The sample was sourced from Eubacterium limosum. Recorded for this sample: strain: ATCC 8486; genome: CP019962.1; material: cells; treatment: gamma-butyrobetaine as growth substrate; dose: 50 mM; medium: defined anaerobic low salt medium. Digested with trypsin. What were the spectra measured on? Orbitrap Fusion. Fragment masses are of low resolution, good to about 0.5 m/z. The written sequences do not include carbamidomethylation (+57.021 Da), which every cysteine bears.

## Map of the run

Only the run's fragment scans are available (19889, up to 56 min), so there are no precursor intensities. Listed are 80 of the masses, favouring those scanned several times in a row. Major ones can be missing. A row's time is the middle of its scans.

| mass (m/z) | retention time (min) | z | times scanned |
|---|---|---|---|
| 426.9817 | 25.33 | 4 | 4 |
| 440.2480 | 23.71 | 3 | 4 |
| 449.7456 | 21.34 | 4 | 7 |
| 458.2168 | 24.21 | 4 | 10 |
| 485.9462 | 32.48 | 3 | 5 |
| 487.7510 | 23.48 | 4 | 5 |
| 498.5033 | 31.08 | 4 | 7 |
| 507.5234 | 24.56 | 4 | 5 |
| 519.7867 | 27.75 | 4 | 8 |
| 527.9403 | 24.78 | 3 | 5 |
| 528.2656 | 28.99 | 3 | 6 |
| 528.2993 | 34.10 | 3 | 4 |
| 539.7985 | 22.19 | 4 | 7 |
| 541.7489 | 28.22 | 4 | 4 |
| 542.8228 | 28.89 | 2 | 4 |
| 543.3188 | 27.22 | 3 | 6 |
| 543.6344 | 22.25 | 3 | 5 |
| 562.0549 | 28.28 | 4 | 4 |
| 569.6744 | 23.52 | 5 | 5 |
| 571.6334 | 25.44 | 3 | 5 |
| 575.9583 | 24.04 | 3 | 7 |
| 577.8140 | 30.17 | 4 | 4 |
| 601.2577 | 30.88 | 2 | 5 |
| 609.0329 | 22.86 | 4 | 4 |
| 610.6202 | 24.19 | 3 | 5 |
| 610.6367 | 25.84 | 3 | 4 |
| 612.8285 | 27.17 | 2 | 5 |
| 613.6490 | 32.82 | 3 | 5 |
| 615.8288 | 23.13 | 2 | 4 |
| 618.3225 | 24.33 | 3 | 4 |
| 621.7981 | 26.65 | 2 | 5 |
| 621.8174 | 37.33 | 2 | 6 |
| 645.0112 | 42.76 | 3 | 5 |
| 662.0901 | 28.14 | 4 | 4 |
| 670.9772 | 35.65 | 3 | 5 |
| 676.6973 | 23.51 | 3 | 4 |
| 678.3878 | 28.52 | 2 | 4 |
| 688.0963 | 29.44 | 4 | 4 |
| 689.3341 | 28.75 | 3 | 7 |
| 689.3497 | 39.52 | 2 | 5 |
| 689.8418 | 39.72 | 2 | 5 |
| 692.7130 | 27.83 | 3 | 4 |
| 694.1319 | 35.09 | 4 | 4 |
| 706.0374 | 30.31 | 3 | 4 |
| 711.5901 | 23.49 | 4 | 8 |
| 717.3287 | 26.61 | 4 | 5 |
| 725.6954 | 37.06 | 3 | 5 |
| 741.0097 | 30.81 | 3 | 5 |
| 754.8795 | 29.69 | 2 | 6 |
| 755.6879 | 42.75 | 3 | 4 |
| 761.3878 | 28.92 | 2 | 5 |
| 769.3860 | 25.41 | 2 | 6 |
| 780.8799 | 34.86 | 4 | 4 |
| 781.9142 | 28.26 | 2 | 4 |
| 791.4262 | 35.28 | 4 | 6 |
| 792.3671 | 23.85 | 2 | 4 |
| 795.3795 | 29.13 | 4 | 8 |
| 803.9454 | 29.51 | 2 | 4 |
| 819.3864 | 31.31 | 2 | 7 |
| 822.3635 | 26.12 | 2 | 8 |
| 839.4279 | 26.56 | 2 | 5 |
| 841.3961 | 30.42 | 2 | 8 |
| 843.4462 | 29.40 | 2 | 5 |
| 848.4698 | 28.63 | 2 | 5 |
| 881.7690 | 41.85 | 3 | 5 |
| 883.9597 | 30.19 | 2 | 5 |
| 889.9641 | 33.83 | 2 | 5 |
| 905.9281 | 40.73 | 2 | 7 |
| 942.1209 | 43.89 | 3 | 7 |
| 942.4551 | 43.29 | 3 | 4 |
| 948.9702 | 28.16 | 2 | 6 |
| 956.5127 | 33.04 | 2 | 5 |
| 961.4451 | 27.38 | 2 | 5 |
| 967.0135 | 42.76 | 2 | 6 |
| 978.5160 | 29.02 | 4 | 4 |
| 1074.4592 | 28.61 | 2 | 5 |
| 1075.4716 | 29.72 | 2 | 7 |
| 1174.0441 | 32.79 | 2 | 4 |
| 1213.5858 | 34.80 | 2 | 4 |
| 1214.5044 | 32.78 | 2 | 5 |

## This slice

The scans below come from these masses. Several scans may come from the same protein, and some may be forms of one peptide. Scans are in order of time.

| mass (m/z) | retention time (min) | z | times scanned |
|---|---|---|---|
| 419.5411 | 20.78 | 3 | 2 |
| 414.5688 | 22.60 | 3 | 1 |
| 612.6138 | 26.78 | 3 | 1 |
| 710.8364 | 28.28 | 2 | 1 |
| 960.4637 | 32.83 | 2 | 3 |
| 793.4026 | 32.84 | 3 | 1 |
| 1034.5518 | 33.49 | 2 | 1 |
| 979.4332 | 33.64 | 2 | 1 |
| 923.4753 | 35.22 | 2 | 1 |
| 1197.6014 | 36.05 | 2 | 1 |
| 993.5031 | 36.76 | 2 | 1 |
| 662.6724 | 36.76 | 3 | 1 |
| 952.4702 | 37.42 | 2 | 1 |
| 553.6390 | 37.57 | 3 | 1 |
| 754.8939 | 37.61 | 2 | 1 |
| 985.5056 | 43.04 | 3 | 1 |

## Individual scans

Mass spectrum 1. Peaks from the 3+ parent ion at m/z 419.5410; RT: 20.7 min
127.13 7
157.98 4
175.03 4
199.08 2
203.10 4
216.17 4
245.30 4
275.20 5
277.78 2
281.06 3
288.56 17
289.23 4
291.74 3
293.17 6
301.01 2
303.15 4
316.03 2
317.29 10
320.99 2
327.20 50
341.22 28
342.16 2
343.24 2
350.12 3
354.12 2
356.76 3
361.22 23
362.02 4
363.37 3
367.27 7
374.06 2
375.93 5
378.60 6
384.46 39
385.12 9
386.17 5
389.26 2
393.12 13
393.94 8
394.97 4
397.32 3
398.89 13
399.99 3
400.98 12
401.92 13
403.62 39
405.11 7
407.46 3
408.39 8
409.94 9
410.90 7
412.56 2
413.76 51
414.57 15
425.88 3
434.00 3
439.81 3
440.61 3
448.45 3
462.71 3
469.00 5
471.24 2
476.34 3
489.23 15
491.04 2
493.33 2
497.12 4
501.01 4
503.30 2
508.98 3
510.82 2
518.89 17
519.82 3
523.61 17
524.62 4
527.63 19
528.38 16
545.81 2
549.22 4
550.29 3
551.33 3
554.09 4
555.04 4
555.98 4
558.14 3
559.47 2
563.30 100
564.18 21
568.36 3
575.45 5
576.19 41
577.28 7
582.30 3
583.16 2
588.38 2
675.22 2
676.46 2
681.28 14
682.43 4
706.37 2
Assignments: y3 +GER = 361.22 | y4 +Q = 489.23 | y5 +S = 576.19 | y5^2 = 288.56 | y9^2 = 527.63 | y10^2 +A = 563.30 | b2 +MA = 203.10 | b5 +EHL = 582.30 | b6 +V = 681.28 | b6^2 = 341.22 | b7^2 +S = 384.46 | y9-H2O^2 = 518.89 | precursor-H2O^3 = 413.76 | y3 13C = 362.02 | y5 13C = 577.28 | b6 13C = 682.43
Match: MAEHLVSQGER [99%]

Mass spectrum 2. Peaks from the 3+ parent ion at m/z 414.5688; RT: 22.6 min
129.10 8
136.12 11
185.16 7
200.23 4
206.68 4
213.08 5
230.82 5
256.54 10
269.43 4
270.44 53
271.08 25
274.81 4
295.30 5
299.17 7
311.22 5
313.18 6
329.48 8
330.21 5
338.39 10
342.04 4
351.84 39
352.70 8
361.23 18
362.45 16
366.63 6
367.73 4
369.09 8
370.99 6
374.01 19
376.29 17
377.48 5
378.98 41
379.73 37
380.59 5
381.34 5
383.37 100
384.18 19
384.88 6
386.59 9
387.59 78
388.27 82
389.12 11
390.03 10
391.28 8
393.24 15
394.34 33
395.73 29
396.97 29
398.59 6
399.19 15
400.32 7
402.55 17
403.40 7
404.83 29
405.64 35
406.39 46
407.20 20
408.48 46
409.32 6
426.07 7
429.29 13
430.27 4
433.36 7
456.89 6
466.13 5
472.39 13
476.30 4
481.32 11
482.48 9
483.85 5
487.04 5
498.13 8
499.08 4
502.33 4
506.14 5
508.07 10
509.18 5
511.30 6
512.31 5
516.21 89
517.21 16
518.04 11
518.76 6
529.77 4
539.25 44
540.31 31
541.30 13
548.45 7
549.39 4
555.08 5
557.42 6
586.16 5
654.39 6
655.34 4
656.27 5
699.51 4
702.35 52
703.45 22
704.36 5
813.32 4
Assignments: y3 +QTK = 376.29 | y4 +Y = 539.25 | y5 +Y = 702.35 | y5^2 = 351.84 | b2 +KA = 200.23 | b3 +I = 313.18 | y1-H2O = 129.10 | b5^2 or y4^2 = 270.44 | precursor-H2O^3 = 408.48 | Y immonium = 136.12 | y3 13C = 377.48
Match: KAIVQYYQTK [99%]

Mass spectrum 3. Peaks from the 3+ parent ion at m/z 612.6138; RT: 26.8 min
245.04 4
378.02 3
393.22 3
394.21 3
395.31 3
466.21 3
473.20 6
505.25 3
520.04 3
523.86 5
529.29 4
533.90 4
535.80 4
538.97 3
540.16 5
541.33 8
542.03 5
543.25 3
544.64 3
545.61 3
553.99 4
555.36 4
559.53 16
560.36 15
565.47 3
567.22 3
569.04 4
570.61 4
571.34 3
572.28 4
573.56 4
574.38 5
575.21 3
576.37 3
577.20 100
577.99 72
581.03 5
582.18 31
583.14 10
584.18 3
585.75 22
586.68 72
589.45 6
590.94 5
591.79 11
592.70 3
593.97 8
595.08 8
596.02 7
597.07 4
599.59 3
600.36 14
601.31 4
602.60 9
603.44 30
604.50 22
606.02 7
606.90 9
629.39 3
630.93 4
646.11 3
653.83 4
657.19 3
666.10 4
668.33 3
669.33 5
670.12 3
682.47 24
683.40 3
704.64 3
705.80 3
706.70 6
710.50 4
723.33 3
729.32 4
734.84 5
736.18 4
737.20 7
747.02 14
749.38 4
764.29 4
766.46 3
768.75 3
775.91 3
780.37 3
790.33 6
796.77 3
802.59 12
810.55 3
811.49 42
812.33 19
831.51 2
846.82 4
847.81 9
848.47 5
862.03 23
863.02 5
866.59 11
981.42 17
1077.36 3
Assignments: y12^2 = 682.47 | y13^2 +E = 747.02 | y14^2 +E = 811.49 | y15^2 +T = 862.03 | b4 = 473.20 | b6 +GV = 629.39 | b10^2 = 577.20 | y14-H2O^2 = 802.59 | precursor-H2O^3 = 606.90
Match: ITEEGVEFCSHLDGSR [99%]

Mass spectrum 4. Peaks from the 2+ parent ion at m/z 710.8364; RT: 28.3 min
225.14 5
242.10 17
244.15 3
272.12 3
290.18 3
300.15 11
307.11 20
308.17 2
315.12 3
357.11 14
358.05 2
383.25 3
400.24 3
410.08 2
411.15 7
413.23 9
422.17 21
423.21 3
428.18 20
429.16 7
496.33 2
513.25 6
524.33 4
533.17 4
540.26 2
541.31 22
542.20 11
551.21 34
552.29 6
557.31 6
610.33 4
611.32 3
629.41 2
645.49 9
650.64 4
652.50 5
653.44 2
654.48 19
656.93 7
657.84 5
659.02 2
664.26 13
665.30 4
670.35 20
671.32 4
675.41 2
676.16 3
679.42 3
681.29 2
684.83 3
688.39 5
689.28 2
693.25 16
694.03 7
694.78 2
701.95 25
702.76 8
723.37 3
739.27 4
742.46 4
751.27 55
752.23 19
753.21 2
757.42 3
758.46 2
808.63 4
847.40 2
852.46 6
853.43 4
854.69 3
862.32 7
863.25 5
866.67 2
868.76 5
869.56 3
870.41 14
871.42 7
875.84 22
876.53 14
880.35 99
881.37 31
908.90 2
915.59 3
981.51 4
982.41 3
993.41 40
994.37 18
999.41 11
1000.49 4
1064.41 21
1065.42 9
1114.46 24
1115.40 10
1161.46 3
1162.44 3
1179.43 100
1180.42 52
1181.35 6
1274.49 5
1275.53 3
Assignments: y2 +CK = 307.11 | y3 +D = 422.17 | y4 +E = 551.21 | y5 +L = 664.26 | y6 +S = 751.27 | y7 +E = 880.35 | y8 +I = 993.41 | y9 +A = 1064.41 | y10 +D = 1179.43 | y11^2 +Q = 654.48 | b2 +IQ = 242.10 | b3 +D = 357.11 | b4 +A = 428.18 | b5 +I = 541.31 | b6 +E = 670.35 | b7 +S = 757.42 | b8 +L = 870.41 | b9 +E = 999.41 | b10 +D = 1114.46 | b11 +C = 1274.49 | y7-H2O = 862.32 | y10-H2O = 1161.46 | y10-NH3 = 1162.44 | y11-H2O^2 = 645.49 | b2-NH3 = 225.14 | b4-H2O = 410.08 | b4-NH3 = 411.15 | b7-H2O = 739.27 | b8-H2O = 852.46 | b9-H2O = 981.51 | a4 = 400.24 | a5 = 513.25 | precursor-H2O^2 = 701.95 | b3 13C = 358.05 | y3 13C = 423.21 | b4 13C = 429.16 | y4 13C = 552.29 | y5 13C = 665.30 | b6 13C = 671.32 | y6 13C = 752.23 | b8 13C = 871.42 | y7 13C = 881.37 | y8 13C = 994.37 | b9 13C = 1000.49 | y9 13C = 1065.42 | b10 13C = 1115.40 | y10 13C = 1180.42 | b11 13C = 1275.53
Match: IQDAIESLEDCK [99%]

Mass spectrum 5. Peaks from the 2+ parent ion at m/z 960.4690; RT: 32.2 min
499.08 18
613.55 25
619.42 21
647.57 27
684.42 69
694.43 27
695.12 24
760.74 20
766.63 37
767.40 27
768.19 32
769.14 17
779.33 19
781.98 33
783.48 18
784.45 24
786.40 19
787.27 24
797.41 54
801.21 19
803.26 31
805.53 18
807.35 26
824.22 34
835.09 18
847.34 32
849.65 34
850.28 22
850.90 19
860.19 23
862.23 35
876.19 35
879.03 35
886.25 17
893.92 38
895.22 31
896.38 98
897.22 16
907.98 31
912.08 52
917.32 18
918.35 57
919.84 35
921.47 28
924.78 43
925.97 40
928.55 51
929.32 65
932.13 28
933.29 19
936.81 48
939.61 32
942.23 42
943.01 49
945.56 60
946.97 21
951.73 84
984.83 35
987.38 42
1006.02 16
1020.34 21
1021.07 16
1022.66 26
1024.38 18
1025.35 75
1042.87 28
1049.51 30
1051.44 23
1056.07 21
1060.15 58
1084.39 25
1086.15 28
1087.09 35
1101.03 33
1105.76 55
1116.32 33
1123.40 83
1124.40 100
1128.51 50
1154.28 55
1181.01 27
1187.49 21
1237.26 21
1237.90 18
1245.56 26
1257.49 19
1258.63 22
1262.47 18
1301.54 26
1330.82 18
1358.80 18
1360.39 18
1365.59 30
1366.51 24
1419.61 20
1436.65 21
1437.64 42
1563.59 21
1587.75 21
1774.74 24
Assignments: y6 = 619.42 | y8 +EM[Oxidation] = 895.22 | y9 +E = 1024.38 | y10 +V = 1123.40 | y12 +EI = 1365.59 | y13 +A = 1436.65 | b7 = 684.42 | b8 +I = 797.41 | b9 +V = 896.38 | b10 +E = 1025.35 | b12 +EM[Oxidation] = 1301.54 | b15 +NDG = 1587.75 | y13-NH3 = 1419.61 | b8-H2O = 779.33 | precursor-H2O^2 = 951.73 | b9 13C = 897.22 | y12 13C = 1366.51
Match: LAEGLAEIVEEM[Oxidation]NDGSVK [99%]

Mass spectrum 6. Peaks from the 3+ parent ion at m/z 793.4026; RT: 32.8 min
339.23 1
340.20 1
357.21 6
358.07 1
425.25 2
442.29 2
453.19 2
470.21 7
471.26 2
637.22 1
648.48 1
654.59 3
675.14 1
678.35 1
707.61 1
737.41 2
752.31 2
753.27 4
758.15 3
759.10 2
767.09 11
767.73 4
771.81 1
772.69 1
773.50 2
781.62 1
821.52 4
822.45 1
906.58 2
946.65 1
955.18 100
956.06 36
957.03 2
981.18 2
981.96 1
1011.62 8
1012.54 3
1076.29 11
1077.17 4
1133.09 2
Assignments: y14^2 = 821.52 | y16^2 +GI = 906.58 | y17^2 +P = 955.18 | y18^2 +I = 1011.62 | y19^2 +E = 1076.29 | b3 +LNE = 357.21 | b4 +I = 470.21 | b4-NH3 = 453.19 | b3 13C = 358.07 | b4 13C = 471.26
Match: LNEIPGISCVKPDGALYCFPK [99%]

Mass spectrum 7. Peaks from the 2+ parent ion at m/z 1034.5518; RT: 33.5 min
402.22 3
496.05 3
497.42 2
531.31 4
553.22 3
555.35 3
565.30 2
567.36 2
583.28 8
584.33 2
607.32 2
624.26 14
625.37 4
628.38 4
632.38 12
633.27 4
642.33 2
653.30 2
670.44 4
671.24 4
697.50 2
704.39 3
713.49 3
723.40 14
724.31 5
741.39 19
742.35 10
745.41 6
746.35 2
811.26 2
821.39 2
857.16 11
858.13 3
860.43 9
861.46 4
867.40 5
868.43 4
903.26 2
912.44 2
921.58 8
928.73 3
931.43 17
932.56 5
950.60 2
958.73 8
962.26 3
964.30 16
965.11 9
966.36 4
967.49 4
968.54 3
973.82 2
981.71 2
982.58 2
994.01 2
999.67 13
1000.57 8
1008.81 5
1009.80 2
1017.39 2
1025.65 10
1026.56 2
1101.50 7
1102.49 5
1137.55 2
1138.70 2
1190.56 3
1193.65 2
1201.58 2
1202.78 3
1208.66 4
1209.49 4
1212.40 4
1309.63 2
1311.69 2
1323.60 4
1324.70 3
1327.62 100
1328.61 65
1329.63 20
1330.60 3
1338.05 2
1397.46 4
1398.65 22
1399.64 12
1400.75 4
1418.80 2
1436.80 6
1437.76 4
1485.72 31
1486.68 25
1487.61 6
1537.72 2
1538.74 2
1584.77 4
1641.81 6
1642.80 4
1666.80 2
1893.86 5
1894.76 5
Assignments: y3 +QVR = 402.22 | y4 +E = 531.31 | y5 +T = 632.38 | y6 +I = 745.41 | y7 +D = 860.43 | y8 +A = 931.43 | y10 +GL = 1101.50 | y12 +PE = 1327.62 | y13 +A = 1398.65 | y14 +S = 1485.72 | y15 +V = 1584.77 | y16 +G = 1641.81 | y17^2 +A = 857.16 | y18^2 +E = 921.58 | b6 = 583.28 | b7 +S = 670.44 | b8 +A = 741.39 | b10 +PE = 967.49 | b12 +GL = 1137.55 | b13 +A = 1208.66 | b14 +D = 1323.60 | b15 +I = 1436.80 | b16 +T = 1537.72 | b17 +E = 1666.80 | b19 +QV = 1893.86 | y12-H2O = 1309.63 | b6-H2O = 565.30 | b8-H2O = 723.40 | b13-H2O = 1190.56 | b15-H2O = 1418.80 | a6 = 555.35 | precursor-H2O^2 = 1025.65 | b6 13C = 584.33 | y5 13C = 633.27 | b8 13C = 742.35 | y6 13C = 746.35 | y7 13C = 861.46 | y8 13C = 932.56 | y10 13C = 1102.49 | b12 13C = 1138.70 | b13 13C = 1209.49 | b14 13C = 1324.70 | y12 13C = 1328.61 | y13 13C = 1399.64 | b15 13C = 1437.76 | y14 13C = 1486.68 | b16 13C = 1538.74 | y16 13C = 1642.80 | b19 13C = 1894.76
Match: IIEAGVSAPEGLADITEQVR [99%]

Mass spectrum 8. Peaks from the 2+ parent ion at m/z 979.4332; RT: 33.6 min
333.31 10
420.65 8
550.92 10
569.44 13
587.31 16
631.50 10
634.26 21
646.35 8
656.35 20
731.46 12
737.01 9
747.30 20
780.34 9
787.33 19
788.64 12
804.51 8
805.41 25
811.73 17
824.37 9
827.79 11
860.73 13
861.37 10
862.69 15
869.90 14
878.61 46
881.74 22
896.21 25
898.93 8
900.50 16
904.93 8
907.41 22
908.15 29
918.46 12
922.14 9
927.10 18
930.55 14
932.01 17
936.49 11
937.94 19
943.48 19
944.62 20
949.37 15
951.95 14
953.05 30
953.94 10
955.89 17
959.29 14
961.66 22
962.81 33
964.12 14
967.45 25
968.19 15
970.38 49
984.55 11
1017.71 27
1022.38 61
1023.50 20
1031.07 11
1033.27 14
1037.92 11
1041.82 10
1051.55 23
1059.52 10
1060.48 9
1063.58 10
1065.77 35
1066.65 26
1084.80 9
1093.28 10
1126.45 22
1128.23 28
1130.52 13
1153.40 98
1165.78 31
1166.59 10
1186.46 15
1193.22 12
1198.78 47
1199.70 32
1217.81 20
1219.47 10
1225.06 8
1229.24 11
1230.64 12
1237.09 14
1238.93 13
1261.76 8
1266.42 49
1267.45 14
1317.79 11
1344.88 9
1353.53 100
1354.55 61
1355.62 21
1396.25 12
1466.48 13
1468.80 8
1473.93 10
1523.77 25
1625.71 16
Assignments: y6 = 634.26 | y7 +I = 747.30 | y8 +C = 907.41 | y9 +D = 1022.38 | y10 +M = 1153.40 | y11 +L = 1266.42 | y12 +S = 1353.53 | y14 +GI = 1523.77 | y16^2 +TM = 878.61 | b8 = 805.41 | b9 +M = 936.49 | b10 +D = 1051.55 | b15 = 1625.71 | b6-H2O = 587.31 | b8-H2O = 787.33 | b9-H2O = 918.46 | precursor-H2O^2 = 970.38 | y9 13C = 1023.50 | y11 13C = 1267.45 | y12 13C = 1354.55
Match: TTTMGISLMDCIDADGEK [99%]

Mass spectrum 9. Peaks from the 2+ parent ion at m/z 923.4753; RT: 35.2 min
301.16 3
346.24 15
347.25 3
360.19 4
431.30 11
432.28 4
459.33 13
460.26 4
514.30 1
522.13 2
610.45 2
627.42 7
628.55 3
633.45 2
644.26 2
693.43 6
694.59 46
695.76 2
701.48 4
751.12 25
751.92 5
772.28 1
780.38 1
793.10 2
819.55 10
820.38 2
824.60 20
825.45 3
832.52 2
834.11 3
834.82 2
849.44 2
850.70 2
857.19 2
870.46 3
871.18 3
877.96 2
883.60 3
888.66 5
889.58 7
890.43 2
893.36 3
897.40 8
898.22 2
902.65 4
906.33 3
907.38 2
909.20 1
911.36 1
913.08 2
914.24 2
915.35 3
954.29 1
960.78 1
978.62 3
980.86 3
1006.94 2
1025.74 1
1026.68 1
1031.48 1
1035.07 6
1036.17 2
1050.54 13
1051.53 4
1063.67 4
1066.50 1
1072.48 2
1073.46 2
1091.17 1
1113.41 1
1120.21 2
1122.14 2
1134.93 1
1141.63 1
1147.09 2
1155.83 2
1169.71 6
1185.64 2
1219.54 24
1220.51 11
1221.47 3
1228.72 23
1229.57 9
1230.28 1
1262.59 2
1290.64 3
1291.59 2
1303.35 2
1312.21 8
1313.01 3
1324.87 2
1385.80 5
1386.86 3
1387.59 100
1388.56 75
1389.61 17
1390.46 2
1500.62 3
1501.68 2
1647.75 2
Assignments: y4 = 522.13 | y6 +EE = 780.38 | y7 +L = 893.36 | y10 +PTQ = 1219.54 | y11 +A = 1290.64 | y12 +P = 1387.59 | y12^2 = 694.59 | y13^2 +L = 751.12 | y14^2 +F = 824.60 | b3 +VVF = 346.24 | b4 +L = 459.33 | b6 +PA = 627.42 | a4 = 431.30 | b4 13C = 460.26 | b6 13C = 628.55 | y10 13C = 1220.51 | y11 13C = 1291.59 | y12 13C = 1388.56
Match: VVFLPAPTQLEETMDR [99%]

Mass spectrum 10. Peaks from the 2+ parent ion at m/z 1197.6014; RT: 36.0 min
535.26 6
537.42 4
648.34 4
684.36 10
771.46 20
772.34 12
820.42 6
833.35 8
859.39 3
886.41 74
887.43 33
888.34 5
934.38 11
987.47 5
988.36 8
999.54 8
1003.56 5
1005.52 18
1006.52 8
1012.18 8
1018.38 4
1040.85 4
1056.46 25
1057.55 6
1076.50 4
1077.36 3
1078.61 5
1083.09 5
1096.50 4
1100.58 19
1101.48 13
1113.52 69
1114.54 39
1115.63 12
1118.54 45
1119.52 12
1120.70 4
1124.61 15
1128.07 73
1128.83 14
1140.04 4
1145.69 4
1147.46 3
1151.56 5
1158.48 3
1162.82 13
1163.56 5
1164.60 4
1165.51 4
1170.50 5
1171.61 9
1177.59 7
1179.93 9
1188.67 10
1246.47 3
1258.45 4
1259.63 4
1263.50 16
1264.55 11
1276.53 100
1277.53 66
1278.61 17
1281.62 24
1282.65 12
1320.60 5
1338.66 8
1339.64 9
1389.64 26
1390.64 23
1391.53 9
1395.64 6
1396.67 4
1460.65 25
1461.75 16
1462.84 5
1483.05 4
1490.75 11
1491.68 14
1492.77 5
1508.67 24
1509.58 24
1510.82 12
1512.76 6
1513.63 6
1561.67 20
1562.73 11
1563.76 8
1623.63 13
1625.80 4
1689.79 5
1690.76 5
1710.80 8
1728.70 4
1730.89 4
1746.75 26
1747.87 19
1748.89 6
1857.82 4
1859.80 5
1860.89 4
Assignments: none
Match: unassigned

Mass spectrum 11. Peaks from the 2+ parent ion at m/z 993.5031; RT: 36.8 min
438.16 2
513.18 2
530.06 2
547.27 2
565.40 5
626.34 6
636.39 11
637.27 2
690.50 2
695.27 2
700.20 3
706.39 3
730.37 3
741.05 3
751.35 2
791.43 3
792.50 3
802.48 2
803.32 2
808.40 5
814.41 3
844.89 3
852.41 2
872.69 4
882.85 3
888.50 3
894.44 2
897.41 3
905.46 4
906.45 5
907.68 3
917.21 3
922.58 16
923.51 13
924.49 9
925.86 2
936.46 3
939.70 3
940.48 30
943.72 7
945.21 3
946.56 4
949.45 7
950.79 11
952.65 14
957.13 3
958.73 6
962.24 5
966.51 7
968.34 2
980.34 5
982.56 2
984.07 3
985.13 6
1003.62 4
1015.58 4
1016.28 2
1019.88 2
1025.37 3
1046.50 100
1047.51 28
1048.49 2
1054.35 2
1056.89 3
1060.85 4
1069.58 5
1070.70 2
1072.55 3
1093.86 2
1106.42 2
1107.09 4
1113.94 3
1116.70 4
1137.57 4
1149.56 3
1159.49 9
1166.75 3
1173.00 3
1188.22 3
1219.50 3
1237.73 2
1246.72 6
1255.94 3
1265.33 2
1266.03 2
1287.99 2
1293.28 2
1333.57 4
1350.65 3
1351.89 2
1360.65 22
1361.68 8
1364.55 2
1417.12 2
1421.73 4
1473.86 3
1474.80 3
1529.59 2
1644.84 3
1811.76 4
Assignments: y5 = 636.39 | y8 +EAL = 949.45 | y9 +P = 1046.50 | y10 +I = 1159.49 | y11 +S = 1246.72 | y12 +N = 1360.65 | y13 +I = 1473.86 | b5 = 513.18 | b6 +I = 626.34 | b9 +NSI = 940.48 | b11 +PE = 1166.75 | b12 +A = 1237.73 | b13 +L = 1350.65 | b14 +A = 1421.73 | y4-H2O = 547.27 | y7-H2O = 802.48 | b9-H2O = 922.58 | b11-NH3 = 1149.56 | y5 13C = 637.27 | y9 13C = 1047.51 | y12 13C = 1361.68 | y13 13C = 1474.80
Match: GDLNLINSIPEALACTER [99%]

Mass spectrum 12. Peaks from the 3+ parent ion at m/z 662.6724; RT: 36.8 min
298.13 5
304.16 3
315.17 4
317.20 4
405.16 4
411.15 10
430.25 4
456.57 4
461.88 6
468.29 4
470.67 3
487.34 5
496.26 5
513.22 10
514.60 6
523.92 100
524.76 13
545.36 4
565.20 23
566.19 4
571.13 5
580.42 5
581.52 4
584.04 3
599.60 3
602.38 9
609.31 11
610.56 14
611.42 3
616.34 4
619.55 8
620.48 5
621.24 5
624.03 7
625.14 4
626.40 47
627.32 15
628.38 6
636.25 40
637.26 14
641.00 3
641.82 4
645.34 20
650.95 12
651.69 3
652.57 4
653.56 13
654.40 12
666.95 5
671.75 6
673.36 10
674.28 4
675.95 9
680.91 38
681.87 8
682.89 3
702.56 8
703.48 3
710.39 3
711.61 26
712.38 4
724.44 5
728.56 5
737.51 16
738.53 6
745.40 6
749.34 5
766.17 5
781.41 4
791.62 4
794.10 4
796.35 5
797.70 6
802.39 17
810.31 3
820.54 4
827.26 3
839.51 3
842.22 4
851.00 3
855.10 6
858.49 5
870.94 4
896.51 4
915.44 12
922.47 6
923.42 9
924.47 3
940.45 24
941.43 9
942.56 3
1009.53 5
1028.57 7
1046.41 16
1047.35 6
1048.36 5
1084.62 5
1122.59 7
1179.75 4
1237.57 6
The same neutral mass as scan 11, in a different charge state and at about the same time. The peaks in common include scan 11's b5, b6, b9, b12, y5 and y9.
Assignments: y2 +ER = 304.16 | y3 +T = 405.16 | y4 +C = 565.20 | y5 +A = 636.25 | y6 +L = 749.34 | y7^2 +A = 411.15 | y9 +PE = 1046.41 | y9^2 = 523.92 | y12^2 +NSI = 680.91 | y13^2 +I = 737.51 | y15^2 +NL = 851.00 | b5 = 513.22 | b6 +I = 626.40 | b9 +NSI = 940.45 | b12 +PEA = 1237.57 | b13^2 +L = 675.95 | b14^2 +A = 711.61 | y7-H2O = 802.39 | b6-NH3 = 609.31 | b8-NH3 = 810.31 | b9-H2O = 922.47 | b9-NH3 = 923.42 | b12-H2O^2 = 610.56 | b14-H2O^2 = 702.56 | y4 13C = 566.19 | b6 13C = 627.32 | y5 13C = 637.26 | b9-NH3 13C = 924.47 | b9 13C = 941.43 | y9 13C = 1047.35
Match: GDLNLINSIPEALACTER [99%]

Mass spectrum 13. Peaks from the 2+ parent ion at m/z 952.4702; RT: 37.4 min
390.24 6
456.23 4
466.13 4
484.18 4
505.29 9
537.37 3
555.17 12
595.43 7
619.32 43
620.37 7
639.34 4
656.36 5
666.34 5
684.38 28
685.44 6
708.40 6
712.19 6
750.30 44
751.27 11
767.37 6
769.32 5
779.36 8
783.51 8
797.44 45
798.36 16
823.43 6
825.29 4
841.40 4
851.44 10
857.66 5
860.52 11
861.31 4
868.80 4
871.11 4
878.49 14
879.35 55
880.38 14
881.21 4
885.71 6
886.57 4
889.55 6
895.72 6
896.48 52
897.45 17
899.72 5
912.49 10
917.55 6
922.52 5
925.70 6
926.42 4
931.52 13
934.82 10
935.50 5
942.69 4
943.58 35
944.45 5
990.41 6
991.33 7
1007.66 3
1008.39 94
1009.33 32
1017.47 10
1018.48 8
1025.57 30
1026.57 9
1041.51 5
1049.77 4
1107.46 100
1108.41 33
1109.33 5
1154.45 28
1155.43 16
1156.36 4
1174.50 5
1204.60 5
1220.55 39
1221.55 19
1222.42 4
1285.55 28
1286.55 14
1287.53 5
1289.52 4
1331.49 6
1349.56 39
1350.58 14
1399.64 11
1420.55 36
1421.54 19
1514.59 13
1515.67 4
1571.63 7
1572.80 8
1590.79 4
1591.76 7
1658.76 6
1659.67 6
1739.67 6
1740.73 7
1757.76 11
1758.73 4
Against scan 5, this peptide measures about 16.00 Da lighter. The peaks in common include that scan's b7, b8, b9, b10 and y6. Moved by the same mass: scan 5's b12 to 1285.55, b15 to 1571.63, y8 to 879.35, y9 to 1008.39, y10 to 1107.46.
Assignments: y4 = 390.24 | y5 +D = 505.29 | y6 +N = 619.32 | y7 +M = 750.30 | y8 +E = 879.35 | y9 +E = 1008.39 | y10 +V = 1107.46 | y11 +I = 1220.55 | y12 +E = 1349.56 | y13 +A = 1420.55 | y14^2 +L = 767.37 | y15 +G = 1590.79 | y16^2 +E = 860.52 | b5 = 484.18 | b6 +A = 555.17 | b7 +E = 684.38 | b8 +I = 797.44 | b9 +V = 896.48 | b10 +E = 1025.57 | b11 +E = 1154.45 | b12 +M = 1285.55 | b13 +N = 1399.64 | b14 +D = 1514.59 | b15 +G = 1571.63 | b16 +S = 1658.76 | b17 +V = 1757.76 | y9-H2O = 990.41 | y9-NH3 = 991.33 | y12-H2O = 1331.49 | y15-H2O = 1572.80 | y16-H2O^2 = 851.44 | b5-H2O = 466.13 | b6-H2O = 537.37 | b7-H2O = 666.34 | b8-H2O = 779.36 | b9-H2O = 878.49 | a5 = 456.23 | a7 = 656.36 | a8 = 769.32 | precursor-H2O^2 = 943.58 | y6 13C = 620.37 | b7 13C = 685.44 | y7 13C = 751.27 | b8 13C = 798.36 | y8 13C = 880.38 | b9 13C = 897.45 | y9 13C = 1009.33 | b10 13C = 1026.57 | y10 13C = 1108.41 | b11 13C = 1155.43 | y11 13C = 1221.55 | b12 13C = 1286.55 | y12 13C = 1350.58 | y13 13C = 1421.54 | b16 13C = 1659.67 | b17 13C = 1758.73
Match: LAEGLAEIVEEMNDGSVK [99%]

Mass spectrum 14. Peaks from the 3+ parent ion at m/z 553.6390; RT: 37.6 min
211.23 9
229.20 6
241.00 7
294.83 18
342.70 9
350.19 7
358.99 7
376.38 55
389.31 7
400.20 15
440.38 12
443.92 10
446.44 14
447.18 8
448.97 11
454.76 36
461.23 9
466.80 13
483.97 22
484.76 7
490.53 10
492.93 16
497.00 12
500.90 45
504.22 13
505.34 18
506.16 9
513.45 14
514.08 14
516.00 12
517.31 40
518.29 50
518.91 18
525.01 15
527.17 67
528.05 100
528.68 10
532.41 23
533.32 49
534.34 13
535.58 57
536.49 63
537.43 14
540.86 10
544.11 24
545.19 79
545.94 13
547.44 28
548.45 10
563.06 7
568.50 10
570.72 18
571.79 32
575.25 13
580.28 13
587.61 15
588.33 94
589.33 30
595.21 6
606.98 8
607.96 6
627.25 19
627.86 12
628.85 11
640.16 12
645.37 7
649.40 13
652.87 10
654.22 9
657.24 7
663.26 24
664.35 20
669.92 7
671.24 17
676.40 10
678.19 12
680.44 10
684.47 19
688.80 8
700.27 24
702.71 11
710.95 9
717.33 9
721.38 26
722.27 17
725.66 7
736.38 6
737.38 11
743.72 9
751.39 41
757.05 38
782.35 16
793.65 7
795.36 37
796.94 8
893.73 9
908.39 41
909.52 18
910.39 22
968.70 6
Assignments: y5 = 517.31 | y6 +A = 588.33 | y6^2 = 294.83 | y7 +Y = 751.39 | y7^2 = 376.38 | y9^2 +DL = 490.53 | b2 +LP = 211.23 | b6 = 680.44 | b7 +D = 795.36 | b8 +L = 908.39 | b8^2 = 454.76 | b9^2 +Y = 536.49 | b10^2 +A = 571.79 | b13^2 +ADL = 721.38 | b14^2 +A = 757.05 | b5-H2O = 533.32 | b7-H2O^2 = 389.31 | y6 13C = 589.33 | b8 13C = 909.52
Match: LPQVLEDLYAADLAK [99%]

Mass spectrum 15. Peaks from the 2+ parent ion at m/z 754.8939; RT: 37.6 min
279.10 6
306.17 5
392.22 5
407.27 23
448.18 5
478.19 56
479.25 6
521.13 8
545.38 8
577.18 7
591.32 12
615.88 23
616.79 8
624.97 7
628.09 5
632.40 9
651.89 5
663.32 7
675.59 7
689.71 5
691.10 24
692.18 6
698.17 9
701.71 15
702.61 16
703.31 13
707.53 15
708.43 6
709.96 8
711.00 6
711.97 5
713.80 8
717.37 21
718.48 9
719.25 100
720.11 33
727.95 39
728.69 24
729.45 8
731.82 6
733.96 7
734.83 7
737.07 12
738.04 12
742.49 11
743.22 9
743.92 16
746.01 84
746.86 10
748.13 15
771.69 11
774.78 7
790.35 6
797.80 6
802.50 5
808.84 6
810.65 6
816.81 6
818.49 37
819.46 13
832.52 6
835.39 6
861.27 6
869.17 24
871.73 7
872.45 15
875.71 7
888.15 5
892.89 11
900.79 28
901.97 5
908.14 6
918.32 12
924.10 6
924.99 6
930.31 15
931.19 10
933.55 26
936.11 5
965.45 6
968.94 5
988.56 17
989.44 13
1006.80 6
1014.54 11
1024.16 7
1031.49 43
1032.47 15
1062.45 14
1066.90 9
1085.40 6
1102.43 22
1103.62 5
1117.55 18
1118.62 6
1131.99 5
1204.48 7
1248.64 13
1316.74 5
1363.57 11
Assignments: y2 +MR = 306.17 | y3 +T = 407.27 | y4 +A = 478.19 | y5 +L = 591.32 | y7 +NL = 818.49 | y9 +GI = 988.56 | y10 +E = 1117.55 | y11^2 +I = 615.88 | b2 +DY = 279.10 | b3 +I = 392.22 | b4 +E = 521.13 | b6 +GI = 691.10 | b8 +NL = 918.32 | b9 +L = 1031.49 | b10 +A = 1102.43 | b9-NH3 = 1014.54 | b12-H2O = 1316.74 | a6 = 663.32 | precursor-H2O^2 = 746.01 | y4 13C = 479.25 | b6 13C = 692.18 | y7 13C = 819.46 | y9 13C = 989.44 | b9 13C = 1032.47 | b10 13C = 1103.62 | y10 13C = 1118.62
Match: DYIEGINLLATMR [99%]

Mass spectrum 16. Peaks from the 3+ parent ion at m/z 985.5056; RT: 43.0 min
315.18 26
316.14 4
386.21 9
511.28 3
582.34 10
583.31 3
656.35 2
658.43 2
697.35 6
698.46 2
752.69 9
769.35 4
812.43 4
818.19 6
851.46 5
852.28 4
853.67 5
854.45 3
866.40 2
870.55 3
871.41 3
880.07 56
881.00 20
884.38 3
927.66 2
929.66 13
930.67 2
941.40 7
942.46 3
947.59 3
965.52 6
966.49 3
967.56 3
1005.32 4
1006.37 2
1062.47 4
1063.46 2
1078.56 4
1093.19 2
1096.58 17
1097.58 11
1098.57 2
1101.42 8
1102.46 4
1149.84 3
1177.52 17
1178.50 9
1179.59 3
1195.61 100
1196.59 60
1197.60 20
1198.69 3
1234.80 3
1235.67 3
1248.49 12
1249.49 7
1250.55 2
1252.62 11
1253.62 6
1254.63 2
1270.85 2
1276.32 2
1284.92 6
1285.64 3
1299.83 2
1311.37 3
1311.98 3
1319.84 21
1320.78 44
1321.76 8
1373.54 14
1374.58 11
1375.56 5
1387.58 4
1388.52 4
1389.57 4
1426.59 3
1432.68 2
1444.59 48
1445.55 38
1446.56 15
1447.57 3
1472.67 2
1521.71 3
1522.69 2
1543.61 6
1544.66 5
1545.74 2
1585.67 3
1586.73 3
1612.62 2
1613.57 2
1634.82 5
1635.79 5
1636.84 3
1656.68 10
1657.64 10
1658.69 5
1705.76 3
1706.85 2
Assignments: none
Match: no reliable match

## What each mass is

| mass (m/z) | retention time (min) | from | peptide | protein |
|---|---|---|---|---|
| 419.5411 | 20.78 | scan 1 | MAEHLVSQGER | UPF0210 protein B2M23_19310 (A0AAC9QXS4) |
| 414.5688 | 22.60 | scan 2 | KAIVQYYQTK | alanine transaminase (A0AAC9QUW8) |
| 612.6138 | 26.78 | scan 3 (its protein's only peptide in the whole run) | ITEEGVEFCSHLDGSR | tgt (rests on one peptide) |
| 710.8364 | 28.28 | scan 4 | IQDAIESLEDCK | dhaM |
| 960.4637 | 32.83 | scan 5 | LAEGLAEIVEEM[Oxidation]NDGSVK | dhaM |
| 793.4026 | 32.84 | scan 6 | LNEIPGISCVKPDGALYCFPK | alanine transaminase (A0AAC9QUW8) |
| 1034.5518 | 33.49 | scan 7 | IIEAGVSAPEGLADITEQVR | Secondary thiamine-phosphate synthase enzyme YjbQ (A0AAC9W1R0) |
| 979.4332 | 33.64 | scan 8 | TTTMGISLMDCIDADGEK | UPF0210 protein B2M23_19310 (A0AAC9QXS4) |
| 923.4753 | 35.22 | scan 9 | VVFLPAPTQLEETMDR | alanine transaminase (A0AAC9QUW8) |
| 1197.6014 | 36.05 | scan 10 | unknown | - |
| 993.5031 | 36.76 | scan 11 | GDLNLINSIPEALACTER | UPF0210 protein B2M23_19310 (A0AAC9QXS4) |
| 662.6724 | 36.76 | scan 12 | GDLNLINSIPEALACTER | UPF0210 protein B2M23_19310 (A0AAC9QXS4) |
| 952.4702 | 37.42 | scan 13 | LAEGLAEIVEEMNDGSVK | dhaM |
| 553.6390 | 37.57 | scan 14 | LPQVLEDLYAADLAK | Secondary thiamine-phosphate synthase enzyme YjbQ (A0AAC9W1R0) |
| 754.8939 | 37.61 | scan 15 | DYIEGINLLATMR | alanine transaminase (A0AAC9QUW8) |
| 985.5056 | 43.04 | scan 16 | unknown | - |

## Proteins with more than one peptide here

- Scans 1, 8, 11 and 12: 3 peptides of UPF0210 protein B2M23_19310 (B2M23_19310, A0AAC9QXS4). These scans cover residues 23-40, 52-62 and 126-143 of its 452 residues.
- Scans 2, 6, 9 and 15: 4 peptides of alanine transaminase (B2M23_13150, A0AAC9QUW8). These scans cover residues 79-88, 263-275, 317-337 and 379-394 of its 405 residues.
- Scans 4, 5 and 13: 2 peptides of phosphoenolpyruvate--glycerone phosphotransferase (dhaM, A0AAC9QRG1). These scans cover residues 15-32 and 51-62 of its 132 residues.
- Scans 7 and 14: 2 peptides of Secondary thiamine-phosphate synthase enzyme YjbQ (B2M23_00690, A0AAC9W1R0). These scans cover residues 3-22 and 141-155 of its 199 residues.